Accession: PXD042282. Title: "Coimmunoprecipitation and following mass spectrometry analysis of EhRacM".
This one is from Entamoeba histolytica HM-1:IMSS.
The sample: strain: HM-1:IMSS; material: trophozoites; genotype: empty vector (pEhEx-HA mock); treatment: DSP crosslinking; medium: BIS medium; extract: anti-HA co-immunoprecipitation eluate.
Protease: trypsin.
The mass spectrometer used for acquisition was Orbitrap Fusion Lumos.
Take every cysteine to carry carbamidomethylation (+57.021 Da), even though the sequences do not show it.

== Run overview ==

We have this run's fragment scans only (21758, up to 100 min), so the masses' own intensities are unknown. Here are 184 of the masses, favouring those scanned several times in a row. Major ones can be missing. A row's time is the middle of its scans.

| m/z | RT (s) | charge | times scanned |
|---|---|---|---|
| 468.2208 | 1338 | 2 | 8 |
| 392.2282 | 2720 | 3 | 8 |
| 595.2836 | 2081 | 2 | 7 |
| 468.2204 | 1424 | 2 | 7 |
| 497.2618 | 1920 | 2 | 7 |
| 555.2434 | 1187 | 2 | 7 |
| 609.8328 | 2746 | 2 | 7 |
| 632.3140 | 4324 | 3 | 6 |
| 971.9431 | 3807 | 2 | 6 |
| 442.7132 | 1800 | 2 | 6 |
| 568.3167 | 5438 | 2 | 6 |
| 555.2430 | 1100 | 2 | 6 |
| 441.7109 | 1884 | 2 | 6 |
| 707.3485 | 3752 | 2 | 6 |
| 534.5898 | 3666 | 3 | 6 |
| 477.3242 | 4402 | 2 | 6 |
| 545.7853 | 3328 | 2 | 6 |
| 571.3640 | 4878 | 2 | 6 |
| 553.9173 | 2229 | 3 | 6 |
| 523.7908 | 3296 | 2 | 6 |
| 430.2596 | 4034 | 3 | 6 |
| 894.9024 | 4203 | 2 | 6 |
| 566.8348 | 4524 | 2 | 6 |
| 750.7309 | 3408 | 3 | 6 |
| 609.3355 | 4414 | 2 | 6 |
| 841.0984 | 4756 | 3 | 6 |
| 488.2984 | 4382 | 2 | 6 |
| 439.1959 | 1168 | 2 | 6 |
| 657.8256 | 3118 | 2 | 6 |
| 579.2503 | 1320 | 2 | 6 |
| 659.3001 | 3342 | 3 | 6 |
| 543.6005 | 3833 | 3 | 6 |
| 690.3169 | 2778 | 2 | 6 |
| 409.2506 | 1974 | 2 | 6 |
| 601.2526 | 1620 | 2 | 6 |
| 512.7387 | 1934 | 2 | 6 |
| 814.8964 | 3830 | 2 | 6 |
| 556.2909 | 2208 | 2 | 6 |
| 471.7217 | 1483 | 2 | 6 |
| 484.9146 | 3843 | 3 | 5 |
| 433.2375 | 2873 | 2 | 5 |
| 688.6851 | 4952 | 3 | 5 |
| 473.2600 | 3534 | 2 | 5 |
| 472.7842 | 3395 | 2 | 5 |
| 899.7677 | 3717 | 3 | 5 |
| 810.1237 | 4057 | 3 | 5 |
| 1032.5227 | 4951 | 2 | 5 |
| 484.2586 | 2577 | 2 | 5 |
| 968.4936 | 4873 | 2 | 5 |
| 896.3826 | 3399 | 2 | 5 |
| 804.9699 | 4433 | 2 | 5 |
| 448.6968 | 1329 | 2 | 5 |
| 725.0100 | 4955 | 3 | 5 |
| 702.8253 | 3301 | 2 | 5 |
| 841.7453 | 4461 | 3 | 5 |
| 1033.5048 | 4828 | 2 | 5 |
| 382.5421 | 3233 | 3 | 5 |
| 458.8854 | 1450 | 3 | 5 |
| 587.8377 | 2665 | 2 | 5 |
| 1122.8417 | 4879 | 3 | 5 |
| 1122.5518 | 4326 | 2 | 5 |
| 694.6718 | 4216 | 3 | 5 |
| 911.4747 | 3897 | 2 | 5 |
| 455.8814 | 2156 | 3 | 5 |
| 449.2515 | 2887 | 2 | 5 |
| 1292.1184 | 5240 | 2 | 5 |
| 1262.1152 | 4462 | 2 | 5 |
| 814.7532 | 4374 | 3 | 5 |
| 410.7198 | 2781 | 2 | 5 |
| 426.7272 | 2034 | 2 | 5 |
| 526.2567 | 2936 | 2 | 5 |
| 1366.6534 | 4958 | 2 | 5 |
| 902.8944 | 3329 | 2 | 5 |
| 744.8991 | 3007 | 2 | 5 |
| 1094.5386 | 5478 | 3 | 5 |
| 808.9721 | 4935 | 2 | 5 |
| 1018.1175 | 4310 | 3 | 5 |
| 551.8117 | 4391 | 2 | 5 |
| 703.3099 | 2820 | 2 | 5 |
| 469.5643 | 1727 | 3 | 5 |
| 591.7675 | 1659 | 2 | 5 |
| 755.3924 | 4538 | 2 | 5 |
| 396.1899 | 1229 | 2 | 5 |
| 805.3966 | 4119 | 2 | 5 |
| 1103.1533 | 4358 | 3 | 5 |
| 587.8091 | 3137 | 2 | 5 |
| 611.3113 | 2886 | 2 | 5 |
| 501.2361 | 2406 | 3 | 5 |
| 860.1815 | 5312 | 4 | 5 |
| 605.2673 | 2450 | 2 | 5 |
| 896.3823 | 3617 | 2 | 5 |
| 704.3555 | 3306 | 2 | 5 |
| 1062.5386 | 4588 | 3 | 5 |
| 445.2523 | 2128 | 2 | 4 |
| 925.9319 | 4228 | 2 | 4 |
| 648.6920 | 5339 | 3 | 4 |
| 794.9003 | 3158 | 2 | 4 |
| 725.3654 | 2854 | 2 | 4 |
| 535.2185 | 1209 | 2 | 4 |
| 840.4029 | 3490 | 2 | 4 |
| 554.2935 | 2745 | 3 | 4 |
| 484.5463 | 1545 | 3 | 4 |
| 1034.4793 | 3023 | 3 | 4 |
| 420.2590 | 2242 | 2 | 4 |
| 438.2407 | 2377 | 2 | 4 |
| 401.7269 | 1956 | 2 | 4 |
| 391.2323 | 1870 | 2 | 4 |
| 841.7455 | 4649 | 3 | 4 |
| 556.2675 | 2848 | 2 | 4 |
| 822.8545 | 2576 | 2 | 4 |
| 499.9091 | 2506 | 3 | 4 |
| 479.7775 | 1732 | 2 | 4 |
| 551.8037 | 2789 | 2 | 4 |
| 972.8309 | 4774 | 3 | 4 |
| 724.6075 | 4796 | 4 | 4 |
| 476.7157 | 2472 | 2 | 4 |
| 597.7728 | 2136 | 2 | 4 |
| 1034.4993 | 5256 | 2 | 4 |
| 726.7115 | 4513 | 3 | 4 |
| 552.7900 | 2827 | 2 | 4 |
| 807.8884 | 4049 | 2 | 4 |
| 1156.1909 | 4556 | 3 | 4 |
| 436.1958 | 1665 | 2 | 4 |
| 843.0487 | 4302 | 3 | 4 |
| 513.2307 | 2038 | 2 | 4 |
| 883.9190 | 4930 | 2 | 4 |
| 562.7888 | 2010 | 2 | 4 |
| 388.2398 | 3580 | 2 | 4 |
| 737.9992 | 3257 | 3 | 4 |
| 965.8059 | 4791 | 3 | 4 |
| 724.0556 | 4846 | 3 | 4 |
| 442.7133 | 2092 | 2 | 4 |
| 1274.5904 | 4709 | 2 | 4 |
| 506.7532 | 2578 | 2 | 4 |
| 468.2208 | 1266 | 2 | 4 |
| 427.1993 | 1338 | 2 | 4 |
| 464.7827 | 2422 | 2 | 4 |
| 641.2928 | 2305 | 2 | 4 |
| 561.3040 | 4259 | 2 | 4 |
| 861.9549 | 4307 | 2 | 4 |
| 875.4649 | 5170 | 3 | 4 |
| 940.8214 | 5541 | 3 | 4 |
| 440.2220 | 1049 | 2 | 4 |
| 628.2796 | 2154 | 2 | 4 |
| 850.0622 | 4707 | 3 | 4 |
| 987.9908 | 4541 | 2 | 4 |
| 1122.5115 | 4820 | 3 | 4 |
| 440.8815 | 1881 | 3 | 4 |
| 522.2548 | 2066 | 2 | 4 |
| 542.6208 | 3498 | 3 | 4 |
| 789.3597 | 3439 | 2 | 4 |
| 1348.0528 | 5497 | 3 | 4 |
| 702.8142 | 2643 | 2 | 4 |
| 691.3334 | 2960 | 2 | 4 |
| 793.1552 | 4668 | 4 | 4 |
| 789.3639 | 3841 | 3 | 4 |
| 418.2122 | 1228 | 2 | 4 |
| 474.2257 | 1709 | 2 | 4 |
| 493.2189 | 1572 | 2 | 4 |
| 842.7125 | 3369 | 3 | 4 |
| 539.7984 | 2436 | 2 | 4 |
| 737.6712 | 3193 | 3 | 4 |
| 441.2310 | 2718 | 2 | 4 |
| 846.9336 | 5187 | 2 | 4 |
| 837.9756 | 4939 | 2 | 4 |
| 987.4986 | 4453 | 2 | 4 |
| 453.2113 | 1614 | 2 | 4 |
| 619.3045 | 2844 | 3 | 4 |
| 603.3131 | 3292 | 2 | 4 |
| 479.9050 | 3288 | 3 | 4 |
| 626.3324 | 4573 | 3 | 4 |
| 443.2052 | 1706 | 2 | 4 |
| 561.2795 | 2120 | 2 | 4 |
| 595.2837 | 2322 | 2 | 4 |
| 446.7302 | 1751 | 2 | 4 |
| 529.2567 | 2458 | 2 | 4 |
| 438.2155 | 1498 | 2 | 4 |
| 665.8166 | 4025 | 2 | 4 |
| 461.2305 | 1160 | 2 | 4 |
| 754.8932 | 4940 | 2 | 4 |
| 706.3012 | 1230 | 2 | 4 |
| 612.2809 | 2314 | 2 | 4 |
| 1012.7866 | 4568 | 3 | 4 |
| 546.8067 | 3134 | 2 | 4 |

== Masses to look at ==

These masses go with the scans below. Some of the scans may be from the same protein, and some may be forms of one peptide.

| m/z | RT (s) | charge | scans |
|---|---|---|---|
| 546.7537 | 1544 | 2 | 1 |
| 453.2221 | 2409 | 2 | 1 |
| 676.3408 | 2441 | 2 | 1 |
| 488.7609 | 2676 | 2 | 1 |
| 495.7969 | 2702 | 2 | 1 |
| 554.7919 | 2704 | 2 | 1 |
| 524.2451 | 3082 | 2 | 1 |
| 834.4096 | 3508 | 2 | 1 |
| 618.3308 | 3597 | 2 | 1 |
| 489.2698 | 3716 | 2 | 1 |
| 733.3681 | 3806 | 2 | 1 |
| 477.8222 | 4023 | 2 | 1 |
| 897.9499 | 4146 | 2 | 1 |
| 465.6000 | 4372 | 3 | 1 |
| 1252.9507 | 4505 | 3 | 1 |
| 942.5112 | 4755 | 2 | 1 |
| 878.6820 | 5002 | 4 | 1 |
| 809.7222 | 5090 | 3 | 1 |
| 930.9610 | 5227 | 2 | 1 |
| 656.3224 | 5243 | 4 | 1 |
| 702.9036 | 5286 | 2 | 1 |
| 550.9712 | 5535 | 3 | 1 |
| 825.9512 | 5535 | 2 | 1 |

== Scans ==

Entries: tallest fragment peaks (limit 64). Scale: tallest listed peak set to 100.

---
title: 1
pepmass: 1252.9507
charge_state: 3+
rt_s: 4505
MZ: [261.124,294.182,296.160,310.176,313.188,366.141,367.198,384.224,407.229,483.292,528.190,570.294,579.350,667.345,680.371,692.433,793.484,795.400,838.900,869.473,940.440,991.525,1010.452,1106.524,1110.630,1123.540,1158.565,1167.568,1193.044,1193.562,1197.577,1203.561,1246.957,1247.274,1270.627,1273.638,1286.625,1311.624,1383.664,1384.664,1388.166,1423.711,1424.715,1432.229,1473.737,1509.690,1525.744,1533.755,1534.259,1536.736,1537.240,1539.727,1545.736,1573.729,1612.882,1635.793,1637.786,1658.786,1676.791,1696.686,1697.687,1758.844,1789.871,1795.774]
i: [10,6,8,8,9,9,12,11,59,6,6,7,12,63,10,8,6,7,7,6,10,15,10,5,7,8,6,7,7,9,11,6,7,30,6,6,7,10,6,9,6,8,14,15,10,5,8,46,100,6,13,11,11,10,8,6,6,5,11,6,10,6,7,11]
Proposed peptide: QIAAVKEELQYVSSEEYLHDINGSIGTDPYPYK, high
From: PPi-type phosphoenolpyruvate carboxykinase 3 (PEPCK3, C4LWQ8)
Assignments: y2 = 310.176, y3 = 407.229, y4 = 570.294, y5 = 667.345, y8 = 940.440, y11 = 1197.577, y12 = 1311.624, y13 = 1424.715, y14 = 1539.727, y15 = 1676.791, y15++ = 838.900, y16 = 1789.871, y21++ = 1193.044, y27++ = 1573.729, y28++ = 1637.786, b3 = 313.188, b4 = 384.224, b5 = 483.292, b8 = 869.473, b28++ = 1545.736, y10-NH3 = 1123.540, y15-H2O = 1658.786, b3-NH3 = 296.160, b4-NH3 = 367.198, b20-NH3++ = 1158.565, b28-H2O++ = 1536.736, b28-NH3++ = 1537.240, parent-H2O+++ = 1246.957, parent-NH3+++ = 1247.274, internal PY = 261.124

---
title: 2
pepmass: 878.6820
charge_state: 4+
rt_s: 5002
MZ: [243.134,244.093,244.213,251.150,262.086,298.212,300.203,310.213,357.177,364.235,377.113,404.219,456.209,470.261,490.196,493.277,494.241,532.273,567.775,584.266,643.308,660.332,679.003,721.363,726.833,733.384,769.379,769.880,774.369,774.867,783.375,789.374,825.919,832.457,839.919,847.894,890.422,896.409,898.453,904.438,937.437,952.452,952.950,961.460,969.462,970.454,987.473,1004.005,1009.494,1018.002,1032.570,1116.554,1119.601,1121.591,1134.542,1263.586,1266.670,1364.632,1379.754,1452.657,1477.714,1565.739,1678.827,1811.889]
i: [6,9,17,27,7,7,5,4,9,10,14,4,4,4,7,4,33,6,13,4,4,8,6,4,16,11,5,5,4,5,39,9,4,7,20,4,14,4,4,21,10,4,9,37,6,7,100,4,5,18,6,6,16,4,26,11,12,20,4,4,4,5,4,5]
Proposed peptide: IHIENNSEKEEELIENLLTEFPTEQQQEK, high
From: Rap/Ran GTPase activating protein, putative (EHI_139960, C4M954)
Assignments: y4 = 532.273, y5 = 660.332, y6 = 789.374, y7 = 890.422, y8 = 987.473, y8++ = 494.241, y9 = 1134.542, y9++ = 567.775, y10 = 1263.586, y11 = 1364.632, y12 = 1477.714, b2 = 251.150, b3 = 364.235, b4 = 493.277, b6 = 721.363, b8 = 937.437, b12 = 1452.657, b12++ = 726.833, b13 = 1565.739, b13++ = 783.375, b14 = 1678.827, b14++ = 839.919, b15++ = 904.438, b16++ = 961.460, b17++ = 1018.002, b17+++ = 679.003, y5-NH3 = 643.308, y8-H2O = 969.462, y8-NH3 = 970.454, b13-H2O++ = 774.369, b13-NH3++ = 774.867, b16-H2O++ = 952.452, b16-NH3++ = 952.950, b17-NH3++ = 1009.494, internal IE = 243.134, internal EN = 244.093, internal IEN = 357.177, internal PTEQ = 456.209, internal LIEN = 470.261, internal PTEQQ = 584.266
Likely co-fragmented peptide: M[+15.9949]NDLFSSLVSLETQR (2+), giving b2 = 262.086, b3 = 377.113, b4 = 490.196, y6 = 733.384, y7 = 832.457, y9 = 1032.570, y10 = 1119.601, y11 = 1266.670, y12 = 1379.754

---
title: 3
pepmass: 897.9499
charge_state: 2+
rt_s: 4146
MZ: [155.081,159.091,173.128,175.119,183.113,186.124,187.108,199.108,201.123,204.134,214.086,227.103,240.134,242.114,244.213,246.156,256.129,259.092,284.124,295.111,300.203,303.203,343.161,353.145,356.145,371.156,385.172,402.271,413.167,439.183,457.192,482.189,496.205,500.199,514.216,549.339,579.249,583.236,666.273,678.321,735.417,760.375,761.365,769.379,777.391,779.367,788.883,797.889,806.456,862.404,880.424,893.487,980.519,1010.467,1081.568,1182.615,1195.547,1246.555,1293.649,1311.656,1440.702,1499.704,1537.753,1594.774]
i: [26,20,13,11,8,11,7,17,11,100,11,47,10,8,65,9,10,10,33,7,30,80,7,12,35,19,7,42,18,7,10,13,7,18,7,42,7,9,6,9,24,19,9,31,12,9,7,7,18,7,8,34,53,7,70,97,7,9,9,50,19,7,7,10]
Proposed peptide: ISGPEETTSSAWFVVGK, high
From: Rap/Ran GTPase activating protein, putative (EHI_139960, C4M954)
Assignments: y2 = 204.134, y3 = 303.203, y4 = 402.271, y5 = 549.339, y6 = 735.417, y7 = 806.456, y8 = 893.487, y9 = 980.519, y10 = 1081.568, y11 = 1182.615, y12 = 1311.656, y13 = 1440.702, y14 = 1537.753, y14++ = 769.379, y15 = 1594.774, y15++ = 797.889, b2 = 201.123, b12 = 1246.555, y2-H2O = 186.124, y2-NH3 = 187.108, y12-H2O = 1293.649, y14-H2O++ = 760.375, y15-H2O++ = 788.883, b2-H2O = 183.113, b3-H2O = 240.134, a2 = 173.128, internal GP = 155.081, internal PE-CO = 199.108, internal PE = 227.103, internal SGP = 242.114, internal EE = 259.092, internal GPE = 284.124, internal PEE = 356.145, internal SGPE = 371.156, internal GPEE = 413.167, internal PEET = 457.192, immonium W = 159.091

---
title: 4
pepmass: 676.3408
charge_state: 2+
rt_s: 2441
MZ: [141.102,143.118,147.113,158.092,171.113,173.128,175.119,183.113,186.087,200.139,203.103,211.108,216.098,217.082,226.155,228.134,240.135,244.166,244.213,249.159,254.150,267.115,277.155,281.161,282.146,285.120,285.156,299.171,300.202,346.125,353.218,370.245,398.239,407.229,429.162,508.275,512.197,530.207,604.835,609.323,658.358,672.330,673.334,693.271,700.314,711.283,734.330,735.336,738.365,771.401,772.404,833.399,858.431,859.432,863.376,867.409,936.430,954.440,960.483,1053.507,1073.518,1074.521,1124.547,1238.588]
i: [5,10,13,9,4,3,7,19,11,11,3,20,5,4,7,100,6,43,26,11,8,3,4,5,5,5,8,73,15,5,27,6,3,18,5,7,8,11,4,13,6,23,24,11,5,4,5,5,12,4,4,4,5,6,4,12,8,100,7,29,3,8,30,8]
Proposed peptide: LNAVSEETTYPK, high
From: Rap/Ran GTPase activating protein, putative (EHI_139960, C4M954)
Assignments: y1 = 147.113, y2 = 244.166, y3 = 407.229, y4 = 508.275, y5 = 609.323, y6 = 738.365, y7 = 867.409, y8 = 954.440, y9 = 1053.507, y10 = 1124.547, y11 = 1238.588, b2 = 228.134, b3 = 299.171, b4 = 398.239, y2-H2O = 226.155, y8-H2O = 936.430, b2-NH3 = 211.108, b3-H2O = 281.161, b3-NH3 = 282.146, a2 = 200.139, a4 = 370.245, internal AV-CO = 143.118, internal NA-CO = 158.092, internal AV = 171.113, internal NA = 186.087, internal TT = 203.103, internal SE = 217.082, internal NAV = 285.156, internal SEE = 346.125

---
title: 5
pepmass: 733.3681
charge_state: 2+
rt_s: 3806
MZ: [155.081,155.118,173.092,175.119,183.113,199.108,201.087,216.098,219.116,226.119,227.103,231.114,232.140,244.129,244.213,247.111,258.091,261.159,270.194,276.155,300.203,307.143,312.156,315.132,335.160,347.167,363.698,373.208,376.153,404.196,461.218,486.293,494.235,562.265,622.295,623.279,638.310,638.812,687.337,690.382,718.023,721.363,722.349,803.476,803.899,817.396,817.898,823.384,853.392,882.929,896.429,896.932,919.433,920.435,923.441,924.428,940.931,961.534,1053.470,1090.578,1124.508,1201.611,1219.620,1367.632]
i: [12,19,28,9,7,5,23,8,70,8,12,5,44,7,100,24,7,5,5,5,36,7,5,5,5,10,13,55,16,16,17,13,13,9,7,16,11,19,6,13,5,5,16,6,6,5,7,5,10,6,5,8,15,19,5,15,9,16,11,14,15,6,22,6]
Proposed peptide: M[+15.9949]VEEGTLGFLPEK, high
From: Rap/Ran GTPase activating protein, putative (EHI_139960, C4M954)
Assignments: y2 = 276.155, y3 = 373.208, y4 = 486.293, y6 = 690.382, y9 = 961.534, y10 = 1090.578, y11 = 1219.620, b2 = 247.111, b3 = 376.153, y11-H2O = 1201.611, b2-CH4SO = 183.113, b3-CH4SO = 312.156, a2 = 219.116

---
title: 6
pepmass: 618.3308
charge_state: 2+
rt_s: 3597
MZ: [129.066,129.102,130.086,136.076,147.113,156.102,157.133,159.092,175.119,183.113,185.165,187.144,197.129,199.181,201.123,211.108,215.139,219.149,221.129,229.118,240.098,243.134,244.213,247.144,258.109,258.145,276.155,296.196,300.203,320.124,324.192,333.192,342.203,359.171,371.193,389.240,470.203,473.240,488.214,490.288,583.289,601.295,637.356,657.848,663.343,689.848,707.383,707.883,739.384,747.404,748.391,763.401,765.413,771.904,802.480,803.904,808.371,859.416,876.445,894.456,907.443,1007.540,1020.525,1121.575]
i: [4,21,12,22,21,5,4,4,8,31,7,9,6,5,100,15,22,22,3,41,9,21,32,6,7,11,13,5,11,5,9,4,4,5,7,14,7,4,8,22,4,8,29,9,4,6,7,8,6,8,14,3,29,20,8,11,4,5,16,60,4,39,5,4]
Proposed peptide: EVIEQFTLEK, high
From: Rap/Ran GTPase activating protein, putative (EHI_139960, C4M954)
Assignments: y1 = 147.113, y2 = 276.155, y3 = 389.240, y4 = 490.288, y5 = 637.356, y6 = 765.413, y7 = 894.456, y8 = 1007.540, b2 = 229.118, b3 = 342.203, y1-H2O = 129.102, y1-NH3 = 130.086, y2-H2O = 258.145, y6-H2O = 747.404, y6-NH3 = 748.391, y7-H2O = 876.445, b2-H2O = 211.108, b3-H2O = 324.192, a2 = 201.123, internal TL-CO = 187.144, internal TL-H2O = 197.129, internal TL = 215.139, internal EQ-H2O = 240.098, internal IE = 243.134, internal EQ = 258.109, internal IEQ = 371.193

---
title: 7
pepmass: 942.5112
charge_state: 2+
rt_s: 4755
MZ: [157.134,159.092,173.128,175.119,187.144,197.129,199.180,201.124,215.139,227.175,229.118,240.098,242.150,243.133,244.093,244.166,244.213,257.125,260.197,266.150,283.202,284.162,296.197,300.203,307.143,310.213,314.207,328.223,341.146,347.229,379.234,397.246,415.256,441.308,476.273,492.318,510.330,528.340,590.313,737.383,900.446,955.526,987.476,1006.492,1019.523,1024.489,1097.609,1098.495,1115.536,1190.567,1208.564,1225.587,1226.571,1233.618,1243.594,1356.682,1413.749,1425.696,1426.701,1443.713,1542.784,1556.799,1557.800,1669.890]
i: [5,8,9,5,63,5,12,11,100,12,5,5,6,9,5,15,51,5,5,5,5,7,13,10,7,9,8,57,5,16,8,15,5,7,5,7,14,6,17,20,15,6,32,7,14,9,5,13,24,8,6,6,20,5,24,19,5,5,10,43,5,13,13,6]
Proposed peptide: TILLSLQQSYFNESLK, high
From: Rap/Ran GTPase activating protein, putative (EHI_139960, C4M954)
Assignments: y2 = 260.197, y3 = 347.229, y4 = 476.273, y5 = 590.313, y6 = 737.383, y7 = 900.446, y8 = 987.476, y9 = 1115.536, y10 = 1243.594, y11 = 1356.682, y12 = 1443.713, y13 = 1556.799, y14 = 1669.890, b2 = 215.139, b3 = 328.223, b4 = 441.308, b5 = 528.340, y10-H2O = 1225.587, y10-NH3 = 1226.571, y12-H2O = 1425.696, b2-H2O = 197.129, b3-H2O = 310.213, b5-H2O = 510.330, a2 = 187.144, internal LS-CO = 173.128, internal IL-CO = 199.180, internal LS = 201.124, internal IL = 227.175, internal LQ = 242.150, internal NE = 244.093, internal QQ = 257.125, internal LLS-H2O = 296.197, internal LLS = 314.207, y13 isotope = 1557.800

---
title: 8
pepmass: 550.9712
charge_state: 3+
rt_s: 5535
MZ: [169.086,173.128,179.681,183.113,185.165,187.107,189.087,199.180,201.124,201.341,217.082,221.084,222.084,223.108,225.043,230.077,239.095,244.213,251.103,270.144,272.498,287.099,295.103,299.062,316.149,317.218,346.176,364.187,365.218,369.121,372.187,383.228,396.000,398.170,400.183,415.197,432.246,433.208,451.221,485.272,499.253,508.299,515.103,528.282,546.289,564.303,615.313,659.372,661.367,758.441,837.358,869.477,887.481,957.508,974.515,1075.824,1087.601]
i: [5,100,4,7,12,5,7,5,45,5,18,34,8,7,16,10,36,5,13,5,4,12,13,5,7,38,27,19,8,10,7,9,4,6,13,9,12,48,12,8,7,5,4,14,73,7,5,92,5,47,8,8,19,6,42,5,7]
Proposed peptide: SLYSIISEVINDGIK, high
From: Rap/Ran GTPase activating protein, putative (EHI_139960, C4M954)
Assignments: y3 = 317.218, y4 = 432.246, y5 = 546.289, y6 = 659.372, y7 = 758.441, y8 = 887.481, y9 = 974.515, y10 = 1087.601, b2 = 201.124, b3 = 364.187, b4 = 451.221, b5 = 564.303, y5-H2O = 528.282, y8-H2O = 869.477, b2-H2O = 183.113, b3-H2O = 346.176, b4-H2O = 433.208, a2 = 173.128, internal SE-CO = 189.087, internal SE = 217.082, internal YS-CO = 223.108, internal ND = 230.077, internal YS = 251.103, internal NDG = 287.099, internal SEV = 316.149, internal INDG = 400.183

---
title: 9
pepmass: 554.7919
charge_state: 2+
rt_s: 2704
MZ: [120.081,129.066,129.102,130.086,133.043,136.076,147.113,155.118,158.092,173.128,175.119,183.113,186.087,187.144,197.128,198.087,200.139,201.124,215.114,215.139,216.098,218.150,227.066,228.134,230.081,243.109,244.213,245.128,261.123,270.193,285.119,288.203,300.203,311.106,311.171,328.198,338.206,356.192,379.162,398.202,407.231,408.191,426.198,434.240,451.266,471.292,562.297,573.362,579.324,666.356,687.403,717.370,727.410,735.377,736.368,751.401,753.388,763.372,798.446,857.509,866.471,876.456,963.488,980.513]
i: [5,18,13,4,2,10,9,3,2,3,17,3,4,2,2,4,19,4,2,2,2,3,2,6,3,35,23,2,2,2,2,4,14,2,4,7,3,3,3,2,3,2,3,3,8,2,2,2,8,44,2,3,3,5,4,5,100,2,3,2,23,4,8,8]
Proposed peptide: GANLSSQYLR, high
From: PPi-type phosphoenolpyruvate carboxykinase 3 (PEPCK3, C4LWQ8)
Assignments: y1 = 175.119, y2 = 288.203, y3 = 451.266, y4 = 579.324, y5 = 666.356, y6 = 753.388, y7 = 866.471, y8 = 980.513, b2 = 129.066, b3 = 243.109, b4 = 356.192, y1-NH3 = 158.092, y2-H2O = 270.193, y3-NH3 = 434.240, y4-NH3 = 562.297, y6-H2O = 735.377, y6-NH3 = 736.368, y8-NH3 = 963.488, b5-NH3 = 426.198, a3 = 215.114, a4 = 328.198, internal LS-CO = 173.128, internal LS-H2O = 183.113, internal AN = 186.087, internal SQ-H2O = 198.087, internal NL-CO = 200.139, internal LS = 201.124, internal SQ = 216.098, internal NL = 228.134, internal SQY = 379.162, immonium Y = 136.076

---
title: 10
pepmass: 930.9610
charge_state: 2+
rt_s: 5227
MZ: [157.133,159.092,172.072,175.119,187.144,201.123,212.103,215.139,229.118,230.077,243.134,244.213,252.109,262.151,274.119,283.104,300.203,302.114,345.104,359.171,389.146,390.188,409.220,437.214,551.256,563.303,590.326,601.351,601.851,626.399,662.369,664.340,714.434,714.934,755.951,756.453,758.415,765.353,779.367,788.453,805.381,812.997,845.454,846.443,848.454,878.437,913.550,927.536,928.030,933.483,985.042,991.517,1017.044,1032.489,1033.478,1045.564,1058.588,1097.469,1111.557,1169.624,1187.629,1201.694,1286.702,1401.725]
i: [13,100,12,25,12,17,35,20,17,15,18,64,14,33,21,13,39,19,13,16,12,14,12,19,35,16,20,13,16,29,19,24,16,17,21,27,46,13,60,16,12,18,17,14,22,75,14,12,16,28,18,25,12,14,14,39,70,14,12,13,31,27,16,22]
Proposed peptide: WSWDVEPIWVESSLK, high
From: Rap/Ran GTPase activating protein, putative (EHI_139960, C4M954)
Assignments: y5 = 563.303, y6 = 662.369, y7 = 848.454, y9 = 1058.588, y10 = 1187.629, y11 = 1286.702, y12 = 1401.725, b2 = 274.119, y10-H2O = 1169.624, internal SWD = 389.146, immonium W = 159.092

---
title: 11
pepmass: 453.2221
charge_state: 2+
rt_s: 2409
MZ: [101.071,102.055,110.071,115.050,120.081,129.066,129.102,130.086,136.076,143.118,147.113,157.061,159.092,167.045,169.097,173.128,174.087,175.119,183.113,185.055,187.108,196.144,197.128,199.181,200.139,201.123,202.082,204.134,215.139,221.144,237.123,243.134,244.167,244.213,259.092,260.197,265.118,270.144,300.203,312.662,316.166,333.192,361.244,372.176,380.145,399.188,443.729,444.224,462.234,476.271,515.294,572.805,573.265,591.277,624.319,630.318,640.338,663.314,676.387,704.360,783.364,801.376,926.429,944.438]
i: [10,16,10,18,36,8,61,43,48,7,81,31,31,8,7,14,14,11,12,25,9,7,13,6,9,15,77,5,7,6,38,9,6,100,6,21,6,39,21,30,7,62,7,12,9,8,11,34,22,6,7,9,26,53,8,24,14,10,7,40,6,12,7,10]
Proposed peptide: SNIEEWK, high
From: Rap/Ran GTPase activating protein, putative (EHI_139960, C4M954)
Assignments: y1 = 147.113, y2 = 333.192, y3 = 462.234, y4 = 591.277, y5 = 704.360, b2 = 202.082, y1-H2O = 129.102, y1-NH3 = 130.086, y2-NH3 = 316.166, y3-H2O = 444.224, y4-H2O = 573.265, y6-NH3 = 801.376, b2-NH3 = 185.055, a2 = 174.087, internal IEE = 372.176, immonium E = 102.055, immonium W = 159.092

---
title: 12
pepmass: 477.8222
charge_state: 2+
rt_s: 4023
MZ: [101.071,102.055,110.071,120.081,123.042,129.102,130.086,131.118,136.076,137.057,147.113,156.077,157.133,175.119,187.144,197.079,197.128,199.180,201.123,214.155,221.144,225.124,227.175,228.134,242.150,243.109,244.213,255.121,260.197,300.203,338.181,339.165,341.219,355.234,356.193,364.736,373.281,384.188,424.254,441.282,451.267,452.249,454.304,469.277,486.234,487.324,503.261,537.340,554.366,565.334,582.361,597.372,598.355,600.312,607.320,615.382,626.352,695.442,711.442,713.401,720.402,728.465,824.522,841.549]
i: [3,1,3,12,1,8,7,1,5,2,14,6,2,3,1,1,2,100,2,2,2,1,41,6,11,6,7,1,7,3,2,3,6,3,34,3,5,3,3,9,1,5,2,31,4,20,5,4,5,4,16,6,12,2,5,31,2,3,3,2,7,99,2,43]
Proposed peptide: ILIQNLIK, high
From: Rap/Ran GTPase activating protein, putative (EHI_139960, C4M954)
Assignments: y1 = 147.113, y2 = 260.197, y3 = 373.281, y4 = 487.324, y5 = 615.382, y6 = 728.465, y6++ = 364.736, y7 = 841.549, b2 = 227.175, b5 = 582.361, b6 = 695.442, y1-H2O = 129.102, y1-NH3 = 130.086, y5-NH3 = 598.355, y6-NH3 = 711.442, y7-NH3 = 824.522, b5-NH3 = 565.334, a2 = 199.180, a5 = 554.366, internal IQ-CO = 214.155, internal NL = 228.134, internal IQ = 242.150, internal QN = 243.109, internal NLI = 341.219, internal LIQ = 355.234, internal IQN = 356.193, internal LIQN = 469.277, immonium Q = 101.071
Likely co-fragmented peptide: KPYNPILGEVFR (3+), giving y1 = 175.119, b4 = 503.261, b5 = 600.312, y5 = 607.320, b6 = 713.401, y6 = 720.402

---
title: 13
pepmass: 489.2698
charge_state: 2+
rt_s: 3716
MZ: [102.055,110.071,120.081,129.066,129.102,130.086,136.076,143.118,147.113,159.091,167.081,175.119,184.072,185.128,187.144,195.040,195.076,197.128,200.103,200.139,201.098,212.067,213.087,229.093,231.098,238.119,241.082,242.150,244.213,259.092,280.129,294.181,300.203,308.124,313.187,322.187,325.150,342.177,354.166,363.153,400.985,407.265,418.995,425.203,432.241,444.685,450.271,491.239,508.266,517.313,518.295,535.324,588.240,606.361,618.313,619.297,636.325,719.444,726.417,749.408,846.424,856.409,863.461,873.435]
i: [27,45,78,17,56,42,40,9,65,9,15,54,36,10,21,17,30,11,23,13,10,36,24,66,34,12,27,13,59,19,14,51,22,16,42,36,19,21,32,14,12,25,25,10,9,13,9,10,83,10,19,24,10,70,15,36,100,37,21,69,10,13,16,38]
Proposed peptide: EELAQIFK, high
From: Rap/Ran GTPase activating protein, putative (EHI_139960, C4M954)
Assignments: y1 = 147.113, y2 = 294.181, y3 = 407.265, y4 = 535.324, y5 = 606.361, y6 = 719.444, b2 = 259.092, y1-H2O = 129.102, y1-NH3 = 130.086, y4-H2O = 517.313, y4-NH3 = 518.295, b2-H2O = 241.082, b3-H2O = 354.166, b4-H2O = 425.203, a1 = 102.055, a2 = 231.098, internal LAQ = 313.187, immonium F = 120.081
Likely co-fragmented peptide: NNLQWFR (2+), giving y1 = 175.119, b2 = 229.093, y2 = 322.187, b3 = 342.177, y3 = 508.266, y4 = 636.325, y5 = 749.408

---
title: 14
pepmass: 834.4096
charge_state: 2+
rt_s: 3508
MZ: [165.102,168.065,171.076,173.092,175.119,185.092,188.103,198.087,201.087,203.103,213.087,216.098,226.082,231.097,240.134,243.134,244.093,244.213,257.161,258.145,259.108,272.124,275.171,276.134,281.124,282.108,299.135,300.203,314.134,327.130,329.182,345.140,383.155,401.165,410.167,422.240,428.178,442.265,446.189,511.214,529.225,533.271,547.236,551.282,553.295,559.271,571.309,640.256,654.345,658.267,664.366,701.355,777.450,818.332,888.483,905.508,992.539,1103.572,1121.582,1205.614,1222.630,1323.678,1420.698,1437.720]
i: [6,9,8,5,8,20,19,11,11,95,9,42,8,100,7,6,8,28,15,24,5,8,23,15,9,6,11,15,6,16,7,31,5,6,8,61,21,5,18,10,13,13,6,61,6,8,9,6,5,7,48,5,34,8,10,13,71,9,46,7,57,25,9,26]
Proposed peptide: TENTTESQLLEFQK, high
From: Rap/Ran GTPase activating protein, putative (EHI_139960, C4M954)
Assignments: y2 = 275.171, y3 = 422.240, y4 = 551.282, y5 = 664.366, y6 = 777.450, y7 = 905.508, y8 = 992.539, y9 = 1121.582, y10 = 1222.630, y11 = 1323.678, y12 = 1437.720, b2 = 231.097, b3 = 345.140, b4 = 446.189, b5 = 547.236, y2-H2O = 257.161, y2-NH3 = 258.145, y4-H2O = 533.271, y7-NH3 = 888.483, y9-H2O = 1103.572, y10-NH3 = 1205.614, y12-NH3 = 1420.698, b2-H2O = 213.087, b3-H2O = 327.130, b4-H2O = 428.178, b5-H2O = 529.225, b6-H2O = 658.267, a2 = 203.103, internal NT-CO = 188.103, internal NT-H2O = 198.087, internal NT = 216.098, internal EN-H2O = 226.082, internal LE = 243.134, internal EN = 244.093, internal FQ = 276.134, internal SQL = 329.182, internal SQLL = 442.265

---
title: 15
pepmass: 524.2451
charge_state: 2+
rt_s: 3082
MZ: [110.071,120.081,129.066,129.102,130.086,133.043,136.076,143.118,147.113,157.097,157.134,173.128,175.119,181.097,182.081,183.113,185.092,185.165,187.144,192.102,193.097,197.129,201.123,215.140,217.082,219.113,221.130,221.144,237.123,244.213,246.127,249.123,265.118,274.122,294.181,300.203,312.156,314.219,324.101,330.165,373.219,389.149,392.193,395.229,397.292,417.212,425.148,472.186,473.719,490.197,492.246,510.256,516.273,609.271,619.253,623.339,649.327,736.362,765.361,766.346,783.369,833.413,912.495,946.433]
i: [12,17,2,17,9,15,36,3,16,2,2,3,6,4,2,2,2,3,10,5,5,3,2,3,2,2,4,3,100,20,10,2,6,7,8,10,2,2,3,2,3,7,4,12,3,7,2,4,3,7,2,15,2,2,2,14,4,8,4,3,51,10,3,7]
Proposed peptide: TYCIDTFK, high
From: Rap/Ran GTPase activating protein, putative (EHI_139960, C4M954)
Assignments: y1 = 147.113, y2 = 294.181, y3 = 395.229, y4 = 510.256, y5 = 623.339, y6 = 783.369, y6++ = 392.193, y7 = 946.433, y7++ = 473.719, b2 = 265.118, b3 = 425.148, y1-H2O = 129.102, y1-NH3 = 130.086, y4-H2O = 492.246, y6-H2O = 765.361, y6-NH3 = 766.346, a2 = 237.123, internal DT = 217.082, internal TF-CO = 221.130, internal CI-CO = 246.127, internal TF = 249.123, internal CI = 274.122, internal IDT-H2O = 312.156, internal YC = 324.101, internal IDT = 330.165, internal CID = 389.149, internal CIDT = 490.197, immonium F = 120.081, immonium C(cam) = 133.043, immonium Y = 136.076

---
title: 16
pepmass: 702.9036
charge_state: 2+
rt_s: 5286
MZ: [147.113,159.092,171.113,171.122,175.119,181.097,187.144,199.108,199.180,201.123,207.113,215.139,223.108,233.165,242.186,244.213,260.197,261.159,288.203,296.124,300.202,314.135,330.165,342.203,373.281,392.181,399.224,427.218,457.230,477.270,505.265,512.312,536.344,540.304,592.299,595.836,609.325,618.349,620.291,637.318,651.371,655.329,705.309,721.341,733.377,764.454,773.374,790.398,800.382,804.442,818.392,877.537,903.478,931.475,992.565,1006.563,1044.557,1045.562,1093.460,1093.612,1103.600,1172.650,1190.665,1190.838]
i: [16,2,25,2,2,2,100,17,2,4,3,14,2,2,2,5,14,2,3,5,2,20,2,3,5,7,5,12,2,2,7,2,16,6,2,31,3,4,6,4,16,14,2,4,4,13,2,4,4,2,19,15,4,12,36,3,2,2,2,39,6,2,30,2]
Proposed peptide: TIPTDLLDYIIK, high
From: Rap/Ran GTPase activating protein, putative (EHI_139960, C4M954)
Assignments: y1 = 147.113, y2 = 260.197, y3 = 373.281, y4 = 536.344, y5 = 651.371, y6 = 764.454, y7 = 877.537, y8 = 992.565, y9 = 1093.612, y10 = 1190.665, y10++ = 595.836, b2 = 215.139, y2-H2O = 242.186, y10-H2O = 1172.650, a2 = 187.144, internal PT-CO = 171.113, internal PT-H2O = 181.097, internal PT = 199.108, internal PTD-H2O = 296.124, internal PTD = 314.135, internal TDL = 330.165, internal DLL = 342.203, internal LDY = 392.181, internal IPTD = 427.218, internal DLLD = 457.230, internal LLDY = 505.265, internal PTDLL = 540.304, internal PTDLLD = 655.329

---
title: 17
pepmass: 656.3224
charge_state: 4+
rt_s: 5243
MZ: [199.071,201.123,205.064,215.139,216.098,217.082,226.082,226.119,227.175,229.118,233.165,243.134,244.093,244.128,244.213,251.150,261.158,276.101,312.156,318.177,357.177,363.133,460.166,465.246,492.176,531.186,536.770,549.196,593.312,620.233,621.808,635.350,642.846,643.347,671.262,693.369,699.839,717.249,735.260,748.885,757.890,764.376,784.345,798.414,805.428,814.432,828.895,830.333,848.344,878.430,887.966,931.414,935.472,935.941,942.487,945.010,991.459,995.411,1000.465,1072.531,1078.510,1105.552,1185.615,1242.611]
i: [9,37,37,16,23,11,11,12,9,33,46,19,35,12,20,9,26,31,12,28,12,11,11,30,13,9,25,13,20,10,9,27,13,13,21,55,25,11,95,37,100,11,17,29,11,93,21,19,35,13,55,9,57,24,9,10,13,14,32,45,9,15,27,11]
Proposed peptide: M[+15.9949]GASEGADLFIETVLHHYGIFGNK, high
From: Rap/Ran GTPase activating protein, putative (EHI_139960, C4M954)
Assignments: y2 = 261.158, y3 = 318.177, y4 = 465.246, y6 = 635.350, y7 = 798.414, y8 = 935.472, y9 = 1072.531, y9++ = 536.770, y10 = 1185.615, y10++ = 593.312, y11++ = 642.846, y12++ = 693.369, y13++ = 757.890, y14++ = 814.432, y15++ = 887.966, b2 = 205.064, b3 = 276.101, b4 = 363.133, b5 = 492.176, b6 = 549.196, b7 = 620.233, b8 = 735.260, b9 = 848.344, b10 = 995.411, y2-NH3 = 244.128, y13-H2O++ = 748.885, y14-H2O++ = 805.428, b6-H2O = 531.186, b8-CH4SO = 671.262, b8-H2O = 717.249, b9-CH4SO = 784.345, b9-H2O = 830.333, b10-CH4SO = 931.414, internal SE-H2O = 199.071, internal TV = 201.123, internal IE-CO = 215.139, internal GAS = 216.098, internal SE = 217.082, internal DL = 229.118, internal IE = 243.134, internal LH = 251.150, y11++ isotope = 643.347
Likely co-fragmented peptide: NELNGVEDVEDVAHYIETHLSDK (4+), giving b2 = 244.093, b3 = 357.177, y8 = 942.487, y9 = 1105.552, y10 = 1242.611

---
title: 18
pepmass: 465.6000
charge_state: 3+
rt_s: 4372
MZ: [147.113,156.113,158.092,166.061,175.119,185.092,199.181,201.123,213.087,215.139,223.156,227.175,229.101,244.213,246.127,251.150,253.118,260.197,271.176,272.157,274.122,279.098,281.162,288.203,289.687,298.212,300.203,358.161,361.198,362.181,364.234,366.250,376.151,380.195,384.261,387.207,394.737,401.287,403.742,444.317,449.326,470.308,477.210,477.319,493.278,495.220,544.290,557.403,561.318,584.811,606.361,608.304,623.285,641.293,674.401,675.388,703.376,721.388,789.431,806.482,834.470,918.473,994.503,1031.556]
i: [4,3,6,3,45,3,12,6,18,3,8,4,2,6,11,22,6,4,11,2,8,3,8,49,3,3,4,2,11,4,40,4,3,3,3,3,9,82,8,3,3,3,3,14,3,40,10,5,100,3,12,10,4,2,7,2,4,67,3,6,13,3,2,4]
Proposed peptide: LIHLEDLCLLR, high
From: Uncharacterized protein (EHI_137800, C4LZE3)
Assignments: y1 = 175.119, y2 = 288.203, y3 = 401.287, y4 = 561.318, y4++ = 281.162, y5 = 674.401, y6 = 789.431, y7 = 918.473, y8 = 1031.556, y9++ = 584.811, b2 = 227.175, b3 = 364.234, b4 = 477.319, b5 = 606.361, b6 = 721.388, b6++ = 361.198, b7 = 834.470, b8 = 994.503, y1-NH3 = 158.092, y2-NH3 = 271.176, y3-NH3 = 384.261, y4-NH3 = 544.290, b6-H2O = 703.376, a2 = 199.181, a4 = 449.326, a7 = 806.482, internal IH-CO = 223.156, internal LC-CO = 246.127, internal IH = 251.150, internal LC = 274.122, internal LED = 358.161, internal HLE-H2O = 362.181, internal HLE = 380.195, internal LCL = 387.207, internal IHLE = 493.278, internal HLED = 495.220

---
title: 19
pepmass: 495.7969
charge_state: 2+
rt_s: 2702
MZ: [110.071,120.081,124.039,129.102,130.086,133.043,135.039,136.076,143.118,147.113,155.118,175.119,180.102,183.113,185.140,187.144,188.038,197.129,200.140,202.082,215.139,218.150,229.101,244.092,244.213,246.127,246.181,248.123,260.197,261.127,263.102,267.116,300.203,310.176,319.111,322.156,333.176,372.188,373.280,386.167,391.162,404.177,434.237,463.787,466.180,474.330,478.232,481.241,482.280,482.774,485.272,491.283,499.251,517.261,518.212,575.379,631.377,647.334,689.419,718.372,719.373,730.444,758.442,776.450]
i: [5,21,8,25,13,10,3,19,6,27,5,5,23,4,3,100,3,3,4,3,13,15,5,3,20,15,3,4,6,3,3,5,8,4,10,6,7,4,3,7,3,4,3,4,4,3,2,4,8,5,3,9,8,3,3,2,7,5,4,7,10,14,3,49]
Proposed peptide: TLSNTTLLK, high
From: Rap/Ran GTPase activating protein, putative (EHI_139960, C4M954)
Assignments: y1 = 147.113, y2 = 260.197, y3 = 373.280, y4 = 474.330, y5 = 575.379, y6 = 689.419, y7 = 776.450, b2 = 215.139, b5 = 517.261, y1-H2O = 129.102, y1-NH3 = 130.086, y7-H2O = 758.442, b2-H2O = 197.129, b5-H2O = 499.251, a2 = 187.144, internal SNTT = 404.177

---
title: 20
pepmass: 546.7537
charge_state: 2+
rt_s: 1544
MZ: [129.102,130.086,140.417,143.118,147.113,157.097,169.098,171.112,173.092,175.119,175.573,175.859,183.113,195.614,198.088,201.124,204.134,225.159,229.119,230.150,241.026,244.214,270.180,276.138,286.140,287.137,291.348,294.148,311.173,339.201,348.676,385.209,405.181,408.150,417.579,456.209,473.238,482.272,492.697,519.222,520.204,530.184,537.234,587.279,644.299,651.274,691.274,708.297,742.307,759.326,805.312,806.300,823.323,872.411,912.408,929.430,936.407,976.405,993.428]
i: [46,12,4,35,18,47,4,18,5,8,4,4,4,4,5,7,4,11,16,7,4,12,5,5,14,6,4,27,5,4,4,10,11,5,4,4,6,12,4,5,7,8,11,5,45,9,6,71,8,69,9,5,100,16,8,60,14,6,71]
Proposed peptide: VGLDGNNEM[+15.9949]K, high
From: Rap/Ran GTPase activating protein, putative (EHI_139960, C4M954)
Assignments: y1 = 147.113, y2 = 294.148, y4 = 537.234, y5 = 651.274, y6 = 708.297, y7 = 823.323, y8 = 936.407, y9 = 993.428, b2 = 157.097, b3 = 270.180, b4 = 385.209, y1-NH3 = 130.086, y2-CH4SO = 230.150, y2-H2O = 276.138, y3-H2O = 405.181, y4-CH4SO = 473.238, y4-H2O = 519.222, y4-NH3 = 520.204, y5-CH4SO = 587.279, y6-CH4SO = 644.299, y6-NH3 = 691.274, y7-CH4SO = 759.326, y7-H2O = 805.312, y7-NH3 = 806.300, y8-CH4SO = 872.411, y9-CH4SO = 929.430, y9-NH3 = 976.405, a2 = 129.102, internal GL-CO = 143.118, internal GL = 171.112, internal LD-CO = 201.124, internal LD = 229.119, internal GLD = 286.140

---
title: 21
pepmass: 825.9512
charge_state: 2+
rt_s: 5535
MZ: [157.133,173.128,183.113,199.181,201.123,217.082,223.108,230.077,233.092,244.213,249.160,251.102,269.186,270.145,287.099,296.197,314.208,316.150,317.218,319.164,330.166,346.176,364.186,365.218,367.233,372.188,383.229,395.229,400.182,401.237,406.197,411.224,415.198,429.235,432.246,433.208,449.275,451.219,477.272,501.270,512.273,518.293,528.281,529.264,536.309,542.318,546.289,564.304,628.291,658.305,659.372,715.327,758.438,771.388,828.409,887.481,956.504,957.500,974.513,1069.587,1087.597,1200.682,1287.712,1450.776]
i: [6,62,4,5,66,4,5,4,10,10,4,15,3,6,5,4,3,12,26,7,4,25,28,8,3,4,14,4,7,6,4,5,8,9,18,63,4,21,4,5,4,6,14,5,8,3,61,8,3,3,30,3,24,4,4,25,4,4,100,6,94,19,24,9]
The same neutral mass as scan 8, in a different charge state and at about the same time. Shared peaks include that scan's y3, y4, y5, y6, y7, y8, y9 and y10.
Proposed peptide: SLYSIISEVINDGIK, high
From: Rap/Ran GTPase activating protein, putative (EHI_139960, C4M954)
Assignments: y3 = 317.218, y4 = 432.246, y5 = 546.289, y6 = 659.372, y7 = 758.438, y8 = 887.481, y9 = 974.513, y10 = 1087.597, y11 = 1200.682, y12 = 1287.712, y13 = 1450.776, b2 = 201.123, b3 = 364.186, b4 = 451.219, b5 = 564.304, y5-H2O = 528.281, y5-NH3 = 529.264, y9-H2O = 956.504, y10-H2O = 1069.587, b2-H2O = 183.113, b3-H2O = 346.176, b4-H2O = 433.208, a2 = 173.128, a5 = 536.309, internal SE = 217.082, internal YS-CO = 223.108, internal ND = 230.077, internal YS-H2O = 233.092, internal YS = 251.102, internal NDG = 287.099, internal SII-H2O = 296.197, internal SII = 314.208, internal SEV = 316.150, internal ISE = 330.166, internal INDG = 400.182, internal SIIS = 401.237, internal ISEV = 429.235, internal LYSI = 477.272, y9-H2O isotope = 957.500

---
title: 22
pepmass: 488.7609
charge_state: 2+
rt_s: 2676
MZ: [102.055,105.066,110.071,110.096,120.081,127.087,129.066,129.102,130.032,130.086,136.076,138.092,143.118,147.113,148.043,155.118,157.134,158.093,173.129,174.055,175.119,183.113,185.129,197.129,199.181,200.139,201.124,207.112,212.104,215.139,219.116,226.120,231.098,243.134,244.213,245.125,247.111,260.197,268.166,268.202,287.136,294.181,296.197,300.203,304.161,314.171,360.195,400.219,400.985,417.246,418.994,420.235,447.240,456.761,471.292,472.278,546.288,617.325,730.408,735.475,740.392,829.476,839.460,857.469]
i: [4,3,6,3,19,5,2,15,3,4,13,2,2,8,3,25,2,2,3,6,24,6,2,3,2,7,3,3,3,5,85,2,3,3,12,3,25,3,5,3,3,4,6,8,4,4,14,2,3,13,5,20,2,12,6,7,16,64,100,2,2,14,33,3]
Proposed peptide: M[+15.9949]VLAEIER, low; or M[+15.9949]VIAEIER, low
The sequence fits with Ile and with Leu.
From: Rap/Ran GTPase activating protein, putative (EHI_139960, C4M954)
Assignments for the first candidate: y1 = 175.119, y2 = 304.161, y3 = 417.246, y4 = 546.288, y5 = 617.325, y6 = 730.408, y7 = 829.476, b2 = 247.111, b3 = 360.195, y1-NH3 = 158.093, y2-NH3 = 287.136, y3-NH3 = 400.219, b2-CH4SO = 183.113, b3-CH4SO = 296.197, a2 = 219.116, parent-CH4SO++ = 456.761, internal LA-CO = 157.134, internal LA = 185.129, internal EI-CO = 215.139, internal EI = 243.134, internal LAE = 314.171, immonium E = 102.055

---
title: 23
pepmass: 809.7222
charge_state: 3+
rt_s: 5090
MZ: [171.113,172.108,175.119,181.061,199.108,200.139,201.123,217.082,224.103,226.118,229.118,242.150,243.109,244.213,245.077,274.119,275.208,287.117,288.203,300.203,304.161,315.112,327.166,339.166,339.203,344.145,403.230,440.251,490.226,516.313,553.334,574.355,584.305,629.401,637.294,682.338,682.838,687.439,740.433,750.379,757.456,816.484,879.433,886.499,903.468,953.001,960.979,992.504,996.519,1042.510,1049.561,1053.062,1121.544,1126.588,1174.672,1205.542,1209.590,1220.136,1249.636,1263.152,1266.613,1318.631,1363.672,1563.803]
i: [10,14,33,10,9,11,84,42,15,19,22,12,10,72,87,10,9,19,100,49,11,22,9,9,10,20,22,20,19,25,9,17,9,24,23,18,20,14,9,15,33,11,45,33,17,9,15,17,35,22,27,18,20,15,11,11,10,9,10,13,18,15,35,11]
Proposed peptide: DEVYDIESLNKEIELFGEER, high
From: Rap/Ran GTPase activating protein, putative (EHI_139960, C4M954)
Assignments: y1 = 175.119, y2 = 304.161, y4 = 490.226, y5 = 637.294, y6 = 750.379, y8 = 992.504, y9 = 1121.544, y10 = 1249.636, y11 = 1363.672, y11++ = 682.338, y13 = 1563.803, y15++ = 903.468, y16++ = 960.979, y17++ = 1042.510, b2 = 245.077, b3 = 344.145, a2 = 217.082, y11++ isotope = 682.838

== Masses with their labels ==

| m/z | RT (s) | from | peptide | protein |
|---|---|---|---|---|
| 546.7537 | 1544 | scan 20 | VGLDGNNEM[+15.9949]K | Rap/Ran GTPase activating protein, putative (C4M954) |
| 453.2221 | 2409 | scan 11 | SNIEEWK | Rap/Ran GTPase activating protein, putative (C4M954) |
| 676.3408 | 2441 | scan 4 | LNAVSEETTYPK | Rap/Ran GTPase activating protein, putative (C4M954) |
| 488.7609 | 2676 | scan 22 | M[+15.9949]VLAEIER (I or L uncertain) | Rap/Ran GTPase activating protein, putative (C4M954) |
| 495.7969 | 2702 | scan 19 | TLSNTTLLK | Rap/Ran GTPase activating protein, putative (C4M954) |
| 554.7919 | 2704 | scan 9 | GANLSSQYLR | PEPCK3 |
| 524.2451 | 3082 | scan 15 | TYCIDTFK | Rap/Ran GTPase activating protein, putative (C4M954) |
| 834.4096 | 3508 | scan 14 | TENTTESQLLEFQK | Rap/Ran GTPase activating protein, putative (C4M954) |
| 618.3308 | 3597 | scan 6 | EVIEQFTLEK | Rap/Ran GTPase activating protein, putative (C4M954) |
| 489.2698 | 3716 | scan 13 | EELAQIFK | Rap/Ran GTPase activating protein, putative (C4M954) |
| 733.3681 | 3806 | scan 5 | M[+15.9949]VEEGTLGFLPEK | Rap/Ran GTPase activating protein, putative (C4M954) |
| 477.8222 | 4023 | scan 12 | ILIQNLIK | Rap/Ran GTPase activating protein, putative (C4M954) |
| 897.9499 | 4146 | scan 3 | ISGPEETTSSAWFVVGK | Rap/Ran GTPase activating protein, putative (C4M954) |
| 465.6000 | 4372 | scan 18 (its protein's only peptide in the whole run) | LIHLEDLCLLR | Uncharacterized protein (C4LZE3) (rests on one peptide) |
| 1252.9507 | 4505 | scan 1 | QIAAVKEELQYVSSEEYLHDINGSIGTDPYPYK | PEPCK3 |
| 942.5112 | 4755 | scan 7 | TILLSLQQSYFNESLK | Rap/Ran GTPase activating protein, putative (C4M954) |
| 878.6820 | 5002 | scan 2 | IHIENNSEKEEELIENLLTEFPTEQQQEK | Rap/Ran GTPase activating protein, putative (C4M954) |
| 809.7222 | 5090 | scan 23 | DEVYDIESLNKEIELFGEER | Rap/Ran GTPase activating protein, putative (C4M954) |
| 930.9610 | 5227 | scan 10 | WSWDVEPIWVESSLK | Rap/Ran GTPase activating protein, putative (C4M954) |
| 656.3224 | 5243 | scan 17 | M[+15.9949]GASEGADLFIETVLHHYGIFGNK | Rap/Ran GTPase activating protein, putative (C4M954) |
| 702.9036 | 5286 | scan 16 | TIPTDLLDYIIK | Rap/Ran GTPase activating protein, putative (C4M954) |
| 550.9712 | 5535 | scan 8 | SLYSIISEVINDGIK | Rap/Ran GTPase activating protein, putative (C4M954) |
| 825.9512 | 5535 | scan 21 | SLYSIISEVINDGIK | Rap/Ran GTPase activating protein, putative (C4M954) |

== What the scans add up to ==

- Scans 1 and 9: 2 peptides of PPi-type phosphoenolpyruvate carboxykinase 3 (PEPCK3, C4LWQ8). These scans cover residues 614-623 and 1117-1149 of its 1153 residues.
- Scans 2, 3, 4, 5, 6, 7, 8, 10, 11, 12, 13, 14, 15, 16, 17, 19, 20, 21, 22 and 23: 19 peptides of Rap/Ran GTPase activating protein, putative (EHI_139960, C4M954). These scans cover residues 45-52, 140-151, 233-240, 249-269, 321-334, 357-380, 386-398, 424-430, 444-451, 675-684, 701-725, 866-889, 894-910, 925-953, 982-996 and 1054-1073 of its 1362 residues.